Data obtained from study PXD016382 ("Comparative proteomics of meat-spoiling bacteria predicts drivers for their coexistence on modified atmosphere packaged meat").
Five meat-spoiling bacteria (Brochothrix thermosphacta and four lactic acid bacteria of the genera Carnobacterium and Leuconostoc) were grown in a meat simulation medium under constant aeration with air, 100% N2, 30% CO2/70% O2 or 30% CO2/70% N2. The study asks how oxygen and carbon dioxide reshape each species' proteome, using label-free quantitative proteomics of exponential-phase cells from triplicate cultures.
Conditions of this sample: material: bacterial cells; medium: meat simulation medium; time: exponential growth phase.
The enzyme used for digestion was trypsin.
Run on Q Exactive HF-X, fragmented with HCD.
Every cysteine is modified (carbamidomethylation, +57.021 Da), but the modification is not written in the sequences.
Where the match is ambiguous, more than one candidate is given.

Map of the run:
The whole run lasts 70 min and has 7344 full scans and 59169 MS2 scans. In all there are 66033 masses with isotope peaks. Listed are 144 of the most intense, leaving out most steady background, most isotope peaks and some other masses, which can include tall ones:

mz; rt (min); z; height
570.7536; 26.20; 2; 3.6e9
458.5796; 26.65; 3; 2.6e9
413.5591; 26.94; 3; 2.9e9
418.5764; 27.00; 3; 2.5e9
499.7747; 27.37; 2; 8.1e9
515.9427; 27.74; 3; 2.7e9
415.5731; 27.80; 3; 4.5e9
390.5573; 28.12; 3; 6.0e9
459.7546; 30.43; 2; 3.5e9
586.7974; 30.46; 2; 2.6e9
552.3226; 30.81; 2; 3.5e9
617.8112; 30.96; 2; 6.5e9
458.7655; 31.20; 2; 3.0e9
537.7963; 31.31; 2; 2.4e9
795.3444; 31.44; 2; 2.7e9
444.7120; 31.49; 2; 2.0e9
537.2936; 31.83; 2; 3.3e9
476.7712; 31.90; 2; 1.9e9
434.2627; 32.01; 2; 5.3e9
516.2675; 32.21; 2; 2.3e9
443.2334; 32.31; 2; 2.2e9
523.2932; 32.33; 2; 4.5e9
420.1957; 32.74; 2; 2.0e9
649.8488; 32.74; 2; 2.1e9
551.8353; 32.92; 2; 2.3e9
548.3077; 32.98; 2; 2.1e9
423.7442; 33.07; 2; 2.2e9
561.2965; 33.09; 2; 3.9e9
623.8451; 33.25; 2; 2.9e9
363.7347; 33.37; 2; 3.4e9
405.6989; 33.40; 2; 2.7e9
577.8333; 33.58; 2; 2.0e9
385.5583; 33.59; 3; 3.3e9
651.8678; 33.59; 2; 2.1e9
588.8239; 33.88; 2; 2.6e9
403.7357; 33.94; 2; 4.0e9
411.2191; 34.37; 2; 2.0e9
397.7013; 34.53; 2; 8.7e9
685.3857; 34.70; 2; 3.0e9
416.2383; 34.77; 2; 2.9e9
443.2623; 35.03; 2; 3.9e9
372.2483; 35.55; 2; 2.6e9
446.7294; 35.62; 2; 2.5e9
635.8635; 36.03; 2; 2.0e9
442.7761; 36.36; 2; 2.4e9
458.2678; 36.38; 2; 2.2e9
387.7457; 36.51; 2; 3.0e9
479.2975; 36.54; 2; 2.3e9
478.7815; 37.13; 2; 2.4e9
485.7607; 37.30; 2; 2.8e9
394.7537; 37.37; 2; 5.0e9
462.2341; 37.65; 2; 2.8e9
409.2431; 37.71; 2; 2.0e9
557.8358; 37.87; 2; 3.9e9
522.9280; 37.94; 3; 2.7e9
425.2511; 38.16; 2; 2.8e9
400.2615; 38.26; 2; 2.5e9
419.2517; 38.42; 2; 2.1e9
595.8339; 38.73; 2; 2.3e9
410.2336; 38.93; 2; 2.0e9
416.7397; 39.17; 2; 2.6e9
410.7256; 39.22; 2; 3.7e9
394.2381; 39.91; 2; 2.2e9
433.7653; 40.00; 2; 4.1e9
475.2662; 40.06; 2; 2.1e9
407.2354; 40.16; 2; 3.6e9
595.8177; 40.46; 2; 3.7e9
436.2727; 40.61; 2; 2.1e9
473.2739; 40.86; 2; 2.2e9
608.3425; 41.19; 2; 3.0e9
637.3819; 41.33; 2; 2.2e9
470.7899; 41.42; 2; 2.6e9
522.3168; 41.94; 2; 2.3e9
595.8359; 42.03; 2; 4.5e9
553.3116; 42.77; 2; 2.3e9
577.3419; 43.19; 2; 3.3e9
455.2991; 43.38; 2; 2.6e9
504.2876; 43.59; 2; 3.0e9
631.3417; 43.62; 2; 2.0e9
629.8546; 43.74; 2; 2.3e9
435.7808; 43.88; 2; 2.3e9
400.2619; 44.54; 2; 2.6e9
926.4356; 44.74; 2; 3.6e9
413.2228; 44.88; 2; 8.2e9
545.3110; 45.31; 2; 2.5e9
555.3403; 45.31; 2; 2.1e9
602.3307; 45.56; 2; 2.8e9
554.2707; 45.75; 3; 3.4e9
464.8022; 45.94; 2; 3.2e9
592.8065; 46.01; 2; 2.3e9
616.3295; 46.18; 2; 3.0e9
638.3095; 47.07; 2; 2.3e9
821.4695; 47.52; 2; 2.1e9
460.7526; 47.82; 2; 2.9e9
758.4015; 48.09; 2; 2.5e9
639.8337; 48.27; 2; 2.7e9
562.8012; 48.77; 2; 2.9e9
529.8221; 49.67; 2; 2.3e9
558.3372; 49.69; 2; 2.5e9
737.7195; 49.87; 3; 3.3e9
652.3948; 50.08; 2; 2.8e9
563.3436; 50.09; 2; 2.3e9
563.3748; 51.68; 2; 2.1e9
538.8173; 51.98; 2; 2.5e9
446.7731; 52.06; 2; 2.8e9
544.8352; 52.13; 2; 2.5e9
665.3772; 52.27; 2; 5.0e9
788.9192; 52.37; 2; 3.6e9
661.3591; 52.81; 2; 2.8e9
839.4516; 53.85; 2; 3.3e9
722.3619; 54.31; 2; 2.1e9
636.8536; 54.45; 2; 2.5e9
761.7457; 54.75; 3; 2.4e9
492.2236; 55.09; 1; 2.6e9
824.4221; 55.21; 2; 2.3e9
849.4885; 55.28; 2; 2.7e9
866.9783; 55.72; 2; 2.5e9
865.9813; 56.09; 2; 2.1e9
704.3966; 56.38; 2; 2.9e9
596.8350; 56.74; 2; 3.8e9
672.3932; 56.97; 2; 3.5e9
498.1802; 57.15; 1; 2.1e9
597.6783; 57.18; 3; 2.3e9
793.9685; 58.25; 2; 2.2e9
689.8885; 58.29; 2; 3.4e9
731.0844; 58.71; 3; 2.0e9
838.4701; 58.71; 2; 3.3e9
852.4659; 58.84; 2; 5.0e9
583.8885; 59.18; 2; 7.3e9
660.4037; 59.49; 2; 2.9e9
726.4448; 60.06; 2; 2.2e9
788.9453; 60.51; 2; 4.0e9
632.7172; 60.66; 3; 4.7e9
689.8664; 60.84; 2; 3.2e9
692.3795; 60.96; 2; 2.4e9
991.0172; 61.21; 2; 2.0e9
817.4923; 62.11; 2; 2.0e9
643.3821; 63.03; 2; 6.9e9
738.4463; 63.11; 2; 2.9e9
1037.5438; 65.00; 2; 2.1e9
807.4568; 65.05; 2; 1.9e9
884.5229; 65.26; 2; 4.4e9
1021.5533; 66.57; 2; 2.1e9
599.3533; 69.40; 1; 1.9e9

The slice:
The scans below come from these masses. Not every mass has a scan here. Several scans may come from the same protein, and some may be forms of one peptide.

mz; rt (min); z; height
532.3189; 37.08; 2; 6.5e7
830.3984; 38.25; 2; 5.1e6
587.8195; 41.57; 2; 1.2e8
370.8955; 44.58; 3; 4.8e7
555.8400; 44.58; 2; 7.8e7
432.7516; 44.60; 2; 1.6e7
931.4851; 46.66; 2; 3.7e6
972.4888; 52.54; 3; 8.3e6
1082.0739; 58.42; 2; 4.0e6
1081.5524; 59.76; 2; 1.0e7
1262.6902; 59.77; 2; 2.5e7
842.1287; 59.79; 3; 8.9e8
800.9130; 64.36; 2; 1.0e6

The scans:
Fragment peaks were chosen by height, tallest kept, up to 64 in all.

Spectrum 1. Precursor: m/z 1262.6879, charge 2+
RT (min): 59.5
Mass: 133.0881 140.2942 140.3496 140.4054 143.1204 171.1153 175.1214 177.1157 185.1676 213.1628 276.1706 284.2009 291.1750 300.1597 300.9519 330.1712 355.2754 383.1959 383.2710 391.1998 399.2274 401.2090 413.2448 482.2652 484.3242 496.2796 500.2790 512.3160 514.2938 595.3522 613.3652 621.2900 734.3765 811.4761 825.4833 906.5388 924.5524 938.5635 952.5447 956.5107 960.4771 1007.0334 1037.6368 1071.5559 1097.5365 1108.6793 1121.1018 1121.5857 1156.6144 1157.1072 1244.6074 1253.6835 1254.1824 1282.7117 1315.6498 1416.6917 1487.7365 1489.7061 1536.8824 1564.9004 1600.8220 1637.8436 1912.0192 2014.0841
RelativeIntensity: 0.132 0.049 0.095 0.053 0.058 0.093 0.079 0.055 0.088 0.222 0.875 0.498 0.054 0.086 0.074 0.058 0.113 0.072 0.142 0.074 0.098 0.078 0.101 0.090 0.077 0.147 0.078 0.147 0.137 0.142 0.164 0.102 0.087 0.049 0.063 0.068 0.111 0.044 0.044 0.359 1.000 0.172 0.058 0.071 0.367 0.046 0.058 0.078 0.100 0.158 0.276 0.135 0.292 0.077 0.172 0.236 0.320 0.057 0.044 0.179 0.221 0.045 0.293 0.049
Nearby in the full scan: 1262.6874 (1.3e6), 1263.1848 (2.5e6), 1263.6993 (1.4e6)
Interpreted peaks: y1 175.1214, y2 276.1706, y3 391.1998, y5 621.2900, y6 734.3765, y8 960.4771, y9 1097.5365, y10 1244.6074, y11 1315.6498, y12 1416.6917, y13 1487.7365, y14 1600.8220, y17 1912.0192, y17^2 956.5107, y18^2 1007.0334, y19^2 1071.5559, y21^2 1156.6144, b2 213.1628, b3 284.2009, b4 383.2710, b5 512.3160, b6 613.3652, b8 811.4761, b9 924.5524, b10 1037.6368, b11 1108.6793, b15 1564.9004, b18^2 952.5447, b6-H2O 595.3522, b9-H2O 906.5388, a2 185.1676, a4 355.2754, a5 484.3242, precursor-H2O^2 1253.6835, precursor-NH3^2 1254.1824, internal-VA-CO 143.1204, internal-VA 171.1153, internal-AVE 300.1597, internal-VET 330.1712, internal-VAVE 399.2274, internal-AVET 401.2090, internal-TPTL 413.2448, y21^2 13C 1157.1072
Best match: IVAVETPTLLATAFHPELTEDTR (99%)

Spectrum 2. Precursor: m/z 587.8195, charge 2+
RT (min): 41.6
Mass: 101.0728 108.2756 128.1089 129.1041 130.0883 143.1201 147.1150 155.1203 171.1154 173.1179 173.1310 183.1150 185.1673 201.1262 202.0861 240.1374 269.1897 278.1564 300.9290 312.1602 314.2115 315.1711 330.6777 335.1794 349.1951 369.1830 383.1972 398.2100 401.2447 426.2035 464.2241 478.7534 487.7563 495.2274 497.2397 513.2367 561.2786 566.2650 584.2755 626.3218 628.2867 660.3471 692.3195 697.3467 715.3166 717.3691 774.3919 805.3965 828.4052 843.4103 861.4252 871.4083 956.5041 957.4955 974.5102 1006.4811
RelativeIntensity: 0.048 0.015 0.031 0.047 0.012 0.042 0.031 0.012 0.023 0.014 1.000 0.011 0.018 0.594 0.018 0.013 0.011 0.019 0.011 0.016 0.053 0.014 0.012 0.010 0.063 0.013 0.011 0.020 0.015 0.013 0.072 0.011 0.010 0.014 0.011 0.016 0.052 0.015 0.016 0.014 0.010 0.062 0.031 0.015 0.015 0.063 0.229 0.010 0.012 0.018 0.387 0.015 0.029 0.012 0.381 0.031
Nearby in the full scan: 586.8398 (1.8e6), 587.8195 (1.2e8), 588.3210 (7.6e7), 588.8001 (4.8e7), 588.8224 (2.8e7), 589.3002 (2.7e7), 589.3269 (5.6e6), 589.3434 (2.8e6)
Interpreted peaks: y1 147.1150, y2 278.1564, y3 349.1951, y4 464.2241, y6 660.3471, y6^2 330.6777, y7 717.3691, y8 774.3919, y9 861.4252, y10 974.5102, y10^2 487.7563, b2 201.1262, b3 314.2115, b4 401.2447, y1-H2O 129.1041, y1-NH3 130.0883, y9-H2O 843.4103, y10-H2O 956.5041, y10-H2O^2 478.7534, b2-H2O 183.1150, a2 173.1310, internal-SGG 202.0861, internal-PVD 312.1602, internal-LSGG 315.1711, internal-GPVD 369.1830, internal-PVDA 383.1972
Best match: TVLSGGPVDAMK (99%)
Likely co-fragmented peptide: AVSNIMPEGMK [z=2] - b2 171.1154, y3 335.1794, y5 561.2786, y6 692.3195, y9 1006.4811

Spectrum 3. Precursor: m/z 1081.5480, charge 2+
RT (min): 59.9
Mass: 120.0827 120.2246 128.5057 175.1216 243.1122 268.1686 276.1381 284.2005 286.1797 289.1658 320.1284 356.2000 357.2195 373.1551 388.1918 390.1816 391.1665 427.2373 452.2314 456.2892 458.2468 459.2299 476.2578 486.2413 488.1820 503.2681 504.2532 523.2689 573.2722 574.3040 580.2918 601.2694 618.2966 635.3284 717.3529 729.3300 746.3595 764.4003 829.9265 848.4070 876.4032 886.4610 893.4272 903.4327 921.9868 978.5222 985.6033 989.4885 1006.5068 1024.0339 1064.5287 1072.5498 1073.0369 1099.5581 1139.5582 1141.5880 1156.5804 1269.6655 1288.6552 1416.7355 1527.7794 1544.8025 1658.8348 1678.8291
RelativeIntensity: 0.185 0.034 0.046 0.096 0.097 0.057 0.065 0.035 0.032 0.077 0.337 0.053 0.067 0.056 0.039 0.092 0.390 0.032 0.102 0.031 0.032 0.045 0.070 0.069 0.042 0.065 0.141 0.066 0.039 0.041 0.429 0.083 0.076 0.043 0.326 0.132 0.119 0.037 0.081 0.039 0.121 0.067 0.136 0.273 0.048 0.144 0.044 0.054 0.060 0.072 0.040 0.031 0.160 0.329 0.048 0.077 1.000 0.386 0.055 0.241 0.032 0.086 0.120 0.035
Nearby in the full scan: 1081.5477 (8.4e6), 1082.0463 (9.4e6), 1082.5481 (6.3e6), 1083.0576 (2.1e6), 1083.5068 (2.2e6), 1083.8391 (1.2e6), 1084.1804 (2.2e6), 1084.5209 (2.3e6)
Interpreted peaks: y1 175.1216, y2 289.1658, y3 452.2314, y4 523.2689, y5 580.2918, y6 717.3529, y7 903.4327, y9 1099.5581, y10 1156.5804, y11 1269.6655, y12 1416.7355, y13 1544.8025, y14 1658.8348, y14^2 829.9265, y15^2 886.4610, y16^2 921.9868, y18^2 1024.0339, b3 320.1284, b4 391.1665, b5 504.2532, b6 618.2966, b7 746.3595, b8 893.4272, b9 1006.5068, y10-NH3 1139.5582, y13-NH3 1527.7794, b4-H2O 373.1551, b5-H2O 486.2413, b6-NH3 601.2694, b7-NH3 729.3300, b8-NH3 876.4032, b9-NH3 989.4885, a5 476.2578, a9 978.5222, precursor-H2O^2 1072.5498, precursor-NH3^2 1073.0369, internal-NQ 243.1122, internal-IGP 268.1686, internal-QF 276.1381, internal-LNQ 356.2000, internal-NQF 390.1816, internal-ALNQ 427.2373, internal-LNQF 503.2681, immonium F 120.0827
Best match: DGFALNQFIGPVWHGAYNR (99%)

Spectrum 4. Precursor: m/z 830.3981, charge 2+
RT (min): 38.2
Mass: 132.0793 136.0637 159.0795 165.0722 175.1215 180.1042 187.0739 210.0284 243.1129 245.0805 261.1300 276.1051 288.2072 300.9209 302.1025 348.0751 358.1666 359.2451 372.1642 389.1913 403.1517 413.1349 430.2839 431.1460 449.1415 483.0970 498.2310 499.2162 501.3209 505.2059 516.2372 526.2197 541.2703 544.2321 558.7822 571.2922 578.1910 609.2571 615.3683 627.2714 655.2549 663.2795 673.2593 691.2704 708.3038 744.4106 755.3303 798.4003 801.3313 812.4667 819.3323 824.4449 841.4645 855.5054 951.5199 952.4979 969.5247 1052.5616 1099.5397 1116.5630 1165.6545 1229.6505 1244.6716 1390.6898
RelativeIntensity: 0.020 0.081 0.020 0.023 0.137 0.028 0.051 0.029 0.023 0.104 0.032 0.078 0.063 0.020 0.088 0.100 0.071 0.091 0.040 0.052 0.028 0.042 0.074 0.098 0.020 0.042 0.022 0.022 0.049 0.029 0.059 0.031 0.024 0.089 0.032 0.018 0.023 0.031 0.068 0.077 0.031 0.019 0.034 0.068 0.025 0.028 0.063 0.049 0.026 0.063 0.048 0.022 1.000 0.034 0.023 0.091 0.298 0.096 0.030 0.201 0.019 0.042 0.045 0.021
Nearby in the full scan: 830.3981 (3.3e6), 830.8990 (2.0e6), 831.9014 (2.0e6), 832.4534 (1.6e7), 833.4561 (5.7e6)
Interpreted peaks: y1 175.1215, y2 288.2072, y3 359.2451, y4 430.2839, y5 501.3209, y6 615.3683, y7 744.4106, y8 841.4645, y9 969.5247, y10 1116.5630, y10^2 558.7822, y11 1229.6505, b2 187.0739, b3 302.1025, b4 431.1460, b5 544.2321, b6 691.2704, b7 819.3323, y8-NH3 824.4449, y9-H2O 951.5199, y9-NH3 952.4979, y10-CH4SO 1052.5616, y10-NH3 1099.5397, y11-CH4SO 1165.6545, b4-H2O 413.1349, b5-H2O 526.2197, b6-CH4SO 627.2714, b6-H2O 673.2593, b7-CH4SO 755.3303, a2 159.0795, a4 403.1517, a5 516.2372, a6 663.2795, precursor-CH4SO^2 798.4003, internal-ED 245.0805, internal-LM(ox) 261.1300, internal-M(ox)Q 276.1051, internal-DEL 358.1666, internal-LM(ox)Q 389.1913, internal-DELM(ox) 505.2059
Best match: GEDELM(ox)QPENAAAIR (99%)

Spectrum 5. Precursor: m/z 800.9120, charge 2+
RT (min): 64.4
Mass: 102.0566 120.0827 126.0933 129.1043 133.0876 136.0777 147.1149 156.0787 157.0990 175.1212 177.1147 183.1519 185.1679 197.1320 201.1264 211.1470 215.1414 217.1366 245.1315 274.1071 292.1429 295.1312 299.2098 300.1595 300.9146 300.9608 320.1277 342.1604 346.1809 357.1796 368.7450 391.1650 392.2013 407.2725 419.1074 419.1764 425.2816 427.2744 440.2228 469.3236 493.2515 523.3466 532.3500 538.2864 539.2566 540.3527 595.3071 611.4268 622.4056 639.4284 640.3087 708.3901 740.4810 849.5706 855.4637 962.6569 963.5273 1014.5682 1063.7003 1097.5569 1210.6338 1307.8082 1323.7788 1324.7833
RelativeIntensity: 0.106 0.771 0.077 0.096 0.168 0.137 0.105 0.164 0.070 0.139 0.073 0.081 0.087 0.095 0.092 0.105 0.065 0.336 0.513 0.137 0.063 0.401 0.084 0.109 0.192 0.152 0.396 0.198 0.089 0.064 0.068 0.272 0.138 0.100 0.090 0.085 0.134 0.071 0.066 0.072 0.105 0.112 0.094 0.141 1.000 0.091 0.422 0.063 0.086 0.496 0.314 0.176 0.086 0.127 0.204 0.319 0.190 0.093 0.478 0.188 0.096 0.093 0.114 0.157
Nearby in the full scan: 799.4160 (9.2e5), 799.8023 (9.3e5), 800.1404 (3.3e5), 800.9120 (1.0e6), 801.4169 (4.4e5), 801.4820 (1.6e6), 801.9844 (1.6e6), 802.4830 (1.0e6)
Relative to scan 3, the neutral mass is about 561.27 Da lighter. The peaks in common include scan 3's b3 and b4. Shifted by that mass: scan 3's y6 to 156.0787 (y1 here), y7 to 342.1604 (y2 here), y9 to 538.2864 (y4 here), y10 to 595.3071 (y5 here), y11 to 708.3901 (y6 here).
Interpreted peaks: y1 156.0787, y2 342.1604, y4 538.2864, y5 595.3071, y6 708.3901, y7 855.4637, y9 1097.5569, y10 1210.6338, b3 320.1277, b4 391.1650, immonium F 120.0827
Best match: DGFALNQFIGPVWH (99%)

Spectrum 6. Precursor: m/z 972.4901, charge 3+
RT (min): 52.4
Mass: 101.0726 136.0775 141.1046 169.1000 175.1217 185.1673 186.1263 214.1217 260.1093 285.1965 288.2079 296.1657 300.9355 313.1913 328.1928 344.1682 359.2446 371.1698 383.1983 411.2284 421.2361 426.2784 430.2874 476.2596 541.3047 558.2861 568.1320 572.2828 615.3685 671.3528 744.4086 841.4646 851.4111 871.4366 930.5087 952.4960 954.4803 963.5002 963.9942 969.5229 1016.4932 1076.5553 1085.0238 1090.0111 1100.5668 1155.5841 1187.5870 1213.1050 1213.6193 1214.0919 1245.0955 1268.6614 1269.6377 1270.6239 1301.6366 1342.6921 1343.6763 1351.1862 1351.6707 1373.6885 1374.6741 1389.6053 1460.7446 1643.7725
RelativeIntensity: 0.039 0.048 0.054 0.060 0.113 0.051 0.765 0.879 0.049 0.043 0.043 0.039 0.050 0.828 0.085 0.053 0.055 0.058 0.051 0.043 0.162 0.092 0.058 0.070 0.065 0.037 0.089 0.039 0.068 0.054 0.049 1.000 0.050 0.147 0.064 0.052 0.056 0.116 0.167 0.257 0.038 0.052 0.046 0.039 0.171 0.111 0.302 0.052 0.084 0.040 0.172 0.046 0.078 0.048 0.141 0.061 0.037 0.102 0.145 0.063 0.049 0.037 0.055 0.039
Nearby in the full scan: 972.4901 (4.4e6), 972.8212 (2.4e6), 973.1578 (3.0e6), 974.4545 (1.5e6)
Interpreted peaks: y1 175.1217, y2 288.2079, y3 359.2446, y4 430.2874, y6 615.3685, y7 744.4086, y8 841.4646, y8^2 421.2361, y9 969.5229, y10 1100.5668, y12 1342.6921, y21^2 1187.5870, y22^2 1245.0955, y23^2 1301.6366, y24^2 1351.1862, b2 214.1217, b3 313.1913, b4 426.2784, b5 541.3047, b15^2 851.4111, y9-NH3 952.4960, y9-H2O^2 476.2596, y21-CH4SO^2 1155.5841, y23-CH4SO^2 1269.6377, b3-NH3 296.1657, a2 186.1263, a3 285.1965, internal-VC 260.1093, internal-VID 328.1928, internal-PVM(ox) 344.1682, immonium Q 101.0726
Best match: NVVIDPVM(ox)VCKGEDELMQPENAAAIR with an M+1 precursor (95%)

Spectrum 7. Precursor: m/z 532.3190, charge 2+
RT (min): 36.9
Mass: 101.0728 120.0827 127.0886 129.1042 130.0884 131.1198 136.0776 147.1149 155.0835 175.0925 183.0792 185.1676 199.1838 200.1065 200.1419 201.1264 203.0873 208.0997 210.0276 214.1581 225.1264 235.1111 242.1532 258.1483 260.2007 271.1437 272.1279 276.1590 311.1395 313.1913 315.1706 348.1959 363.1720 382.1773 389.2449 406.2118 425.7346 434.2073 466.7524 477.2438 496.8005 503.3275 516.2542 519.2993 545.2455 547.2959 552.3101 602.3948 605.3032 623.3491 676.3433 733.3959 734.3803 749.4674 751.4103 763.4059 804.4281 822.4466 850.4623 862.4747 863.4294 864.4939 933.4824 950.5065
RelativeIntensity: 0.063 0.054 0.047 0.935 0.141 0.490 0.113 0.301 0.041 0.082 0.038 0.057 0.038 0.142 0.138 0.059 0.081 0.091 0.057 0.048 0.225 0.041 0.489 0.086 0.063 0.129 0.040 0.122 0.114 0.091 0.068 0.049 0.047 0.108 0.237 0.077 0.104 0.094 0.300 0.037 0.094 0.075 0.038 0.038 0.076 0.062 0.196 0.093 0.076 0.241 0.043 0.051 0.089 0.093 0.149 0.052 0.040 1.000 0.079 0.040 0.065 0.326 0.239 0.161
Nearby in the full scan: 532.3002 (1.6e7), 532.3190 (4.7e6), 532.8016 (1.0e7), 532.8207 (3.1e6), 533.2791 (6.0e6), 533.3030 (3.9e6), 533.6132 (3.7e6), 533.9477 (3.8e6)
Interpreted peaks: y1 147.1149, y2 260.2007, y5 503.3275, y6 602.3948, y7 749.4674, y8 864.4939, y9^2 496.8005, b2 200.1419, b3 315.1706, b7 733.3959, y1-H2O 129.1042, y1-NH3 130.0884, immonium F 120.0827
Best match: AKDFVTAAIK (99%)

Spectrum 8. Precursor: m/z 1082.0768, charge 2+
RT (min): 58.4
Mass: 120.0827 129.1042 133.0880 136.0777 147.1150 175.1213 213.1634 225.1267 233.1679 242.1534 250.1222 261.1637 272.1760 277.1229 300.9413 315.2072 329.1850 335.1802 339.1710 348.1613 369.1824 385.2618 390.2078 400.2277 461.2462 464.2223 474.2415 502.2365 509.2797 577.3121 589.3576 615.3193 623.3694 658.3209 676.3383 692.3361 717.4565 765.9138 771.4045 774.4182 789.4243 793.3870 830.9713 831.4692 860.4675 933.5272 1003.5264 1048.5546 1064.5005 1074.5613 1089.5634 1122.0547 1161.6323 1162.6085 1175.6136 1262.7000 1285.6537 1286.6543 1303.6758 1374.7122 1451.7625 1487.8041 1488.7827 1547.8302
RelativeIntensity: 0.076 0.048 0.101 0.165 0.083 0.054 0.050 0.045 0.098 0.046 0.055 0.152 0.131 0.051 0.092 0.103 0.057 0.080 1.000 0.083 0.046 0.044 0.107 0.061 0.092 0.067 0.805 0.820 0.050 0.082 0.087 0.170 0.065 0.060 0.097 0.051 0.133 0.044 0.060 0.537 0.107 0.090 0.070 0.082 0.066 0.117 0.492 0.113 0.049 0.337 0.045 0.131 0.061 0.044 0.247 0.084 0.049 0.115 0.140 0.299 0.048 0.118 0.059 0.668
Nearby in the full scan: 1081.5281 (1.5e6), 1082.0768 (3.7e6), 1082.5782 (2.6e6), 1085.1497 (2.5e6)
Interpreted peaks: y1 147.1150, y3 335.1802, y4 464.2223, y5 577.3121, y6 692.3361, y7 793.3870, y9 1003.5264, y10 1074.5613, y11 1175.6136, y12 1303.6758, y13 1374.7122, y14 1487.8041, b2 261.1637, b3 390.2078, b4 461.2462, b6 676.3383, b7 789.4243, b8 860.4675, b10 1089.5634, y1-H2O 129.1042, y12-H2O 1285.6537, y12-NH3 1286.6543, a2 233.1679, internal-SQL 329.1850, internal-FEA 348.1613, internal-ASQL 400.2277, immonium F 120.0827
Best match: LFEASQLAQTAPITDLEGMK (99%)

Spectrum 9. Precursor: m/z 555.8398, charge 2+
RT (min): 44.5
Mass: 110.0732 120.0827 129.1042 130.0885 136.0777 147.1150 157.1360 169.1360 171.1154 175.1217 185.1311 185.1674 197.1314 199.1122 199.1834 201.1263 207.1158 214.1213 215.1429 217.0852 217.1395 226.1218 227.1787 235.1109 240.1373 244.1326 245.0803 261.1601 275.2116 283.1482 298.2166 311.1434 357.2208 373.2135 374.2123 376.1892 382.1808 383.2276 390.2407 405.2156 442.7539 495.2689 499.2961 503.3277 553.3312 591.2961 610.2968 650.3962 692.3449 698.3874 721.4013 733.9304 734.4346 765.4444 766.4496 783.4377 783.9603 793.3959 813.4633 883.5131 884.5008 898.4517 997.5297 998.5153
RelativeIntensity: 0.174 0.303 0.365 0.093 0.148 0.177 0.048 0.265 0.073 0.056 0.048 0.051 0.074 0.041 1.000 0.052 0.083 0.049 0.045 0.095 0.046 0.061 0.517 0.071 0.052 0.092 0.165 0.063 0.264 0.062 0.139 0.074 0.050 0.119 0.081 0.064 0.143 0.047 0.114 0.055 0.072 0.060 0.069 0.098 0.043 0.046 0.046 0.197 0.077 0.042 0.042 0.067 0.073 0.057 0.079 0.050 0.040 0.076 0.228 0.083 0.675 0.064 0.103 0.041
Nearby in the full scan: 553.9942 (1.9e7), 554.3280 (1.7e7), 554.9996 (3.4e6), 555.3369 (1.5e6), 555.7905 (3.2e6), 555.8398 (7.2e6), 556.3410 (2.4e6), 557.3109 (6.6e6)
Interpreted peaks: y1 147.1150, y2 275.2116, y3 390.2407, y4 503.3277, y5 650.3962, y6 813.4633, y7 884.5008, y7^2 442.7539, y8^2 499.2961, b2 227.1787, b3 298.2166, y1-H2O 129.1042, y1-NH3 130.0885, y3-NH3 373.2135, a2 199.1834, internal-LA-CO 157.1360, internal-LA 185.1311, internal-AY-CO 207.1158, internal-AY 235.1109, internal-DK 244.1326, internal-YF-CO 283.1482, internal-YF 311.1434, internal-IDK 357.2208, internal-FID 376.1892, internal-AYF 382.1808, internal-LAYF 495.2689, immonium F 120.0827, immonium Y 136.0777
Best match: LLAYFIDKK (99%)

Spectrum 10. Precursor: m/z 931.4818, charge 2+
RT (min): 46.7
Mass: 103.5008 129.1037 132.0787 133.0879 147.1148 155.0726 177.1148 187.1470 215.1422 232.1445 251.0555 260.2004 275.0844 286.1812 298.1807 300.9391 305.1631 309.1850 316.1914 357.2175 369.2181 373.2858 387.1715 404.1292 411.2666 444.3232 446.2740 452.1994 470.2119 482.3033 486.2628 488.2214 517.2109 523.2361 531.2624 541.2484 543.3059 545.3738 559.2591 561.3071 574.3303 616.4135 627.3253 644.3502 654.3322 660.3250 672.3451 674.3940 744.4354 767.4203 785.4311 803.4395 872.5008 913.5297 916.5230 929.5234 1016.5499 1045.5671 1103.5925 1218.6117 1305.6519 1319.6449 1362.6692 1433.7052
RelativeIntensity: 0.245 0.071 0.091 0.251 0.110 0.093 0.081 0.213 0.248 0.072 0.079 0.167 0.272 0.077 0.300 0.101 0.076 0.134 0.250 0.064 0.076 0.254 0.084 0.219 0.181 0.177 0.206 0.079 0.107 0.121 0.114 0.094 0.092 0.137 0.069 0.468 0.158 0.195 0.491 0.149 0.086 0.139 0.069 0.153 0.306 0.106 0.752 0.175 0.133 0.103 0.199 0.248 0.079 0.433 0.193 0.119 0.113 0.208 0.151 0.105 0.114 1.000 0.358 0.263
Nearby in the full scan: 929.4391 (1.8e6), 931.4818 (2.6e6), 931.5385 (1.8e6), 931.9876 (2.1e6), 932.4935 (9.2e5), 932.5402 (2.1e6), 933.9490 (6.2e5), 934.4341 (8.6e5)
Interpreted peaks: y1 147.1148, y2 260.2004, y5 574.3303, y7 744.4354, y9 872.5008, y10 929.5234, y11 1016.5499, y12 1103.5925, y13 1218.6117, y14 1305.6519, y15 1362.6692, y16 1433.7052, b2 215.1422, b3 316.1914, y1-H2O 129.1037, y3-H2O 357.2175, b3-H2O 298.1807, b4-H2O 411.2666, b5-H2O 482.3033, a2 187.1470, internal-TIA 286.1812
Best match: TLTIAGSDSSGGAGLQADLK (85%); or TLTIAGSDSSGGAGIQADLK (5%)
These differ only by I and L, which have the same mass.

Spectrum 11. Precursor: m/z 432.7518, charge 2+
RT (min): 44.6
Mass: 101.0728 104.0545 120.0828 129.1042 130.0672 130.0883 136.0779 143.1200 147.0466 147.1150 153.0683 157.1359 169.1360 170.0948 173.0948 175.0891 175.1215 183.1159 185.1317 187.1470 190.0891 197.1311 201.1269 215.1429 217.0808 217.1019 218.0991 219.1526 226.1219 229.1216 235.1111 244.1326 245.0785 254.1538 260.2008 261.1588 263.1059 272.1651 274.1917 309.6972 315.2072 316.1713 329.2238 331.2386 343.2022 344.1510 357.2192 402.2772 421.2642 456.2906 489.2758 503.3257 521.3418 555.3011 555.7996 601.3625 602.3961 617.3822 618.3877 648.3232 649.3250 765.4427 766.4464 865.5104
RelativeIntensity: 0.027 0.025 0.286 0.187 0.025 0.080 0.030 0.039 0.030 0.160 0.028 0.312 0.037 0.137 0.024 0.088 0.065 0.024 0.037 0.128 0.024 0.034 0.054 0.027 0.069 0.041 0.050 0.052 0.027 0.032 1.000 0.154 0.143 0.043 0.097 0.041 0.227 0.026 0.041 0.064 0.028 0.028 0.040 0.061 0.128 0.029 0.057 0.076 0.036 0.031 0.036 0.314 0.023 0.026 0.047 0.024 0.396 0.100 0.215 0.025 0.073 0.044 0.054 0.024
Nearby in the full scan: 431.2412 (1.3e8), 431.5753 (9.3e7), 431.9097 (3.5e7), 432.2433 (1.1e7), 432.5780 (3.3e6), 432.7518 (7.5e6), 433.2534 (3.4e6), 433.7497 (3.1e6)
Relative to scan 7, the neutral mass is about 199.13 Da lighter. Recurring here: that scan's y1, y2, y5 and y6.
Interpreted peaks: y1 147.1150, y2 260.2008, y3 331.2386, y4 402.2772, y5 503.3257, y6 602.3961, b2 263.1059, y1-H2O 129.1042, y1-NH3 130.0883, a2 235.1111, internal-AI-CO 157.1359, internal-TA 173.0948, internal-VT-H2O 183.1159, internal-AI 185.1317, internal-VT 201.1269, internal-TAA-H2O 226.1219, internal-TAA 244.1326, internal-VTA-H2O 254.1538, internal-VTA 272.1651, internal-VTAA 343.2022, internal-TAAI 357.2192, immonium F 120.0828
Best match: DFVTAAIK (99%)

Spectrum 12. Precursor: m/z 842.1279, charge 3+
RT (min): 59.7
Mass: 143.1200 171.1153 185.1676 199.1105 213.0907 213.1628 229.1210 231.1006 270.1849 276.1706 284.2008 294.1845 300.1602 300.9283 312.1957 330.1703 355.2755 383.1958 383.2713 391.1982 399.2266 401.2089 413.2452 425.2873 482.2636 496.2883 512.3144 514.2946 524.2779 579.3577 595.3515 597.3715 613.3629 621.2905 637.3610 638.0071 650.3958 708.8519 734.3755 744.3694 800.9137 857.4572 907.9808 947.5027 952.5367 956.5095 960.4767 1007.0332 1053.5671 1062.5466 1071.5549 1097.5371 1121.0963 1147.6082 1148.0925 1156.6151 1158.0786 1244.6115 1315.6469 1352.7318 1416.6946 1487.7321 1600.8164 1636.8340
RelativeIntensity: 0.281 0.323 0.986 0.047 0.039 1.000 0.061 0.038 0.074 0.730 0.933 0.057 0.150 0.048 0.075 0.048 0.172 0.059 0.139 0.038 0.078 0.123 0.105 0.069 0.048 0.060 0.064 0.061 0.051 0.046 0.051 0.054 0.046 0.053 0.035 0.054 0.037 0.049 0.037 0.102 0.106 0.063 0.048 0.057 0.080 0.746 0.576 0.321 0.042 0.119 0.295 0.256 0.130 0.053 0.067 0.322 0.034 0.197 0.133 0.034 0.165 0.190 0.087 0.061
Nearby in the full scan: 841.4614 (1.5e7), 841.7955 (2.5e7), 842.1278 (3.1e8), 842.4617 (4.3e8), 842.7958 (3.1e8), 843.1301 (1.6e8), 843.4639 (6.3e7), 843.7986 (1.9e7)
The same neutral mass as scan 1, at another charge and at about the same time. Recurring here: scan 1's y11, y12, y13, y14, y17^2, y18^2, y19^2 and y21^2.
Interpreted peaks: y2 276.1706, y3 391.1982, y5 621.2905, y6 734.3755, y8 960.4767, y9 1097.5371, y10 1244.6115, y11 1315.6469, y12 1416.6946, y12^2 708.8519, y13 1487.7321, y13^2 744.3694, y14 1600.8164, y14^2 800.9137, y15^2 857.4572, y16^2 907.9808, y17^2 956.5095, y18^2 1007.0332, y19^2 1071.5549, y20^2 1121.0963, y21^2 1156.6151, b2 213.1628, b3 284.2008, b4 383.2713, b5 512.3144, b6 613.3629, b18^2 952.5367, y17-H2O^2 947.5027, y19-H2O^2 1062.5466, y21-H2O^2 1147.6082, y21-NH3^2 1148.0925, b6-H2O 595.3515, a2 185.1676, a4 355.2755, internal-VA-CO 143.1200, internal-VA 171.1153, internal-TP 199.1105, internal-ET-H2O 213.0907, internal-VE 229.1210, internal-ET 231.1006, internal-VAV 270.1849, internal-PTL-H2O 294.1845, internal-AVE 300.1602, internal-PTL 312.1957, internal-VET 330.1703, internal-VAVE 399.2266, internal-AVET 401.2089, internal-TPTL 413.2452, internal-PTLLAT 597.3715
Best match: IVAVETPTLLATAFHPELTEDTR (99%)

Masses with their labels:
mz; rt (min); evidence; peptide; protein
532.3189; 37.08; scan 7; AKDFVTAAIK; thiD
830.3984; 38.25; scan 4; GEDELM(ox)QPENAAAIR; thiD
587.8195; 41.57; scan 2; TVLSGGPVDAMK; thiD
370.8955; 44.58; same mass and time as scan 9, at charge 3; LLAYFIDKK; pdxT
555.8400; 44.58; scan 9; LLAYFIDKK; pdxT
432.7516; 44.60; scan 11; DFVTAAIK; thiD
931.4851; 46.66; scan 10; TLTIAGSDSSGGAGLQADLK; thiD
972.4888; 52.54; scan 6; NVVIDPVM(ox)VCKGEDELMQPENAAAIR with an M+1 precursor; thiD
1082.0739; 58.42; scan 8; LFEASQLAQTAPITDLEGMK; thiD
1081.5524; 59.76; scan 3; DGFALNQFIGPVWHGAYNR; thiD
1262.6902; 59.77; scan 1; IVAVETPTLLATAFHPELTEDTR; pdxT
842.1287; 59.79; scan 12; IVAVETPTLLATAFHPELTEDTR; pdxT
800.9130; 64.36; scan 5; DGFALNQFIGPVWH; thiD

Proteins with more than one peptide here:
- Scans 1, 9 and 12: 2 peptides of glutaminase (pdxT, A0A1D2L149). These scans cover residues 152-183 of its 189 residues.
- Scans 2, 3, 4, 5, 6, 7, 8, 10 and 11: 9 peptides of pyridoxal kinase (thiD, A0A1D2L2T2). These scans cover residues 6-25, 68-79, 103-128, 142-161 and 239-267 of its 270 residues.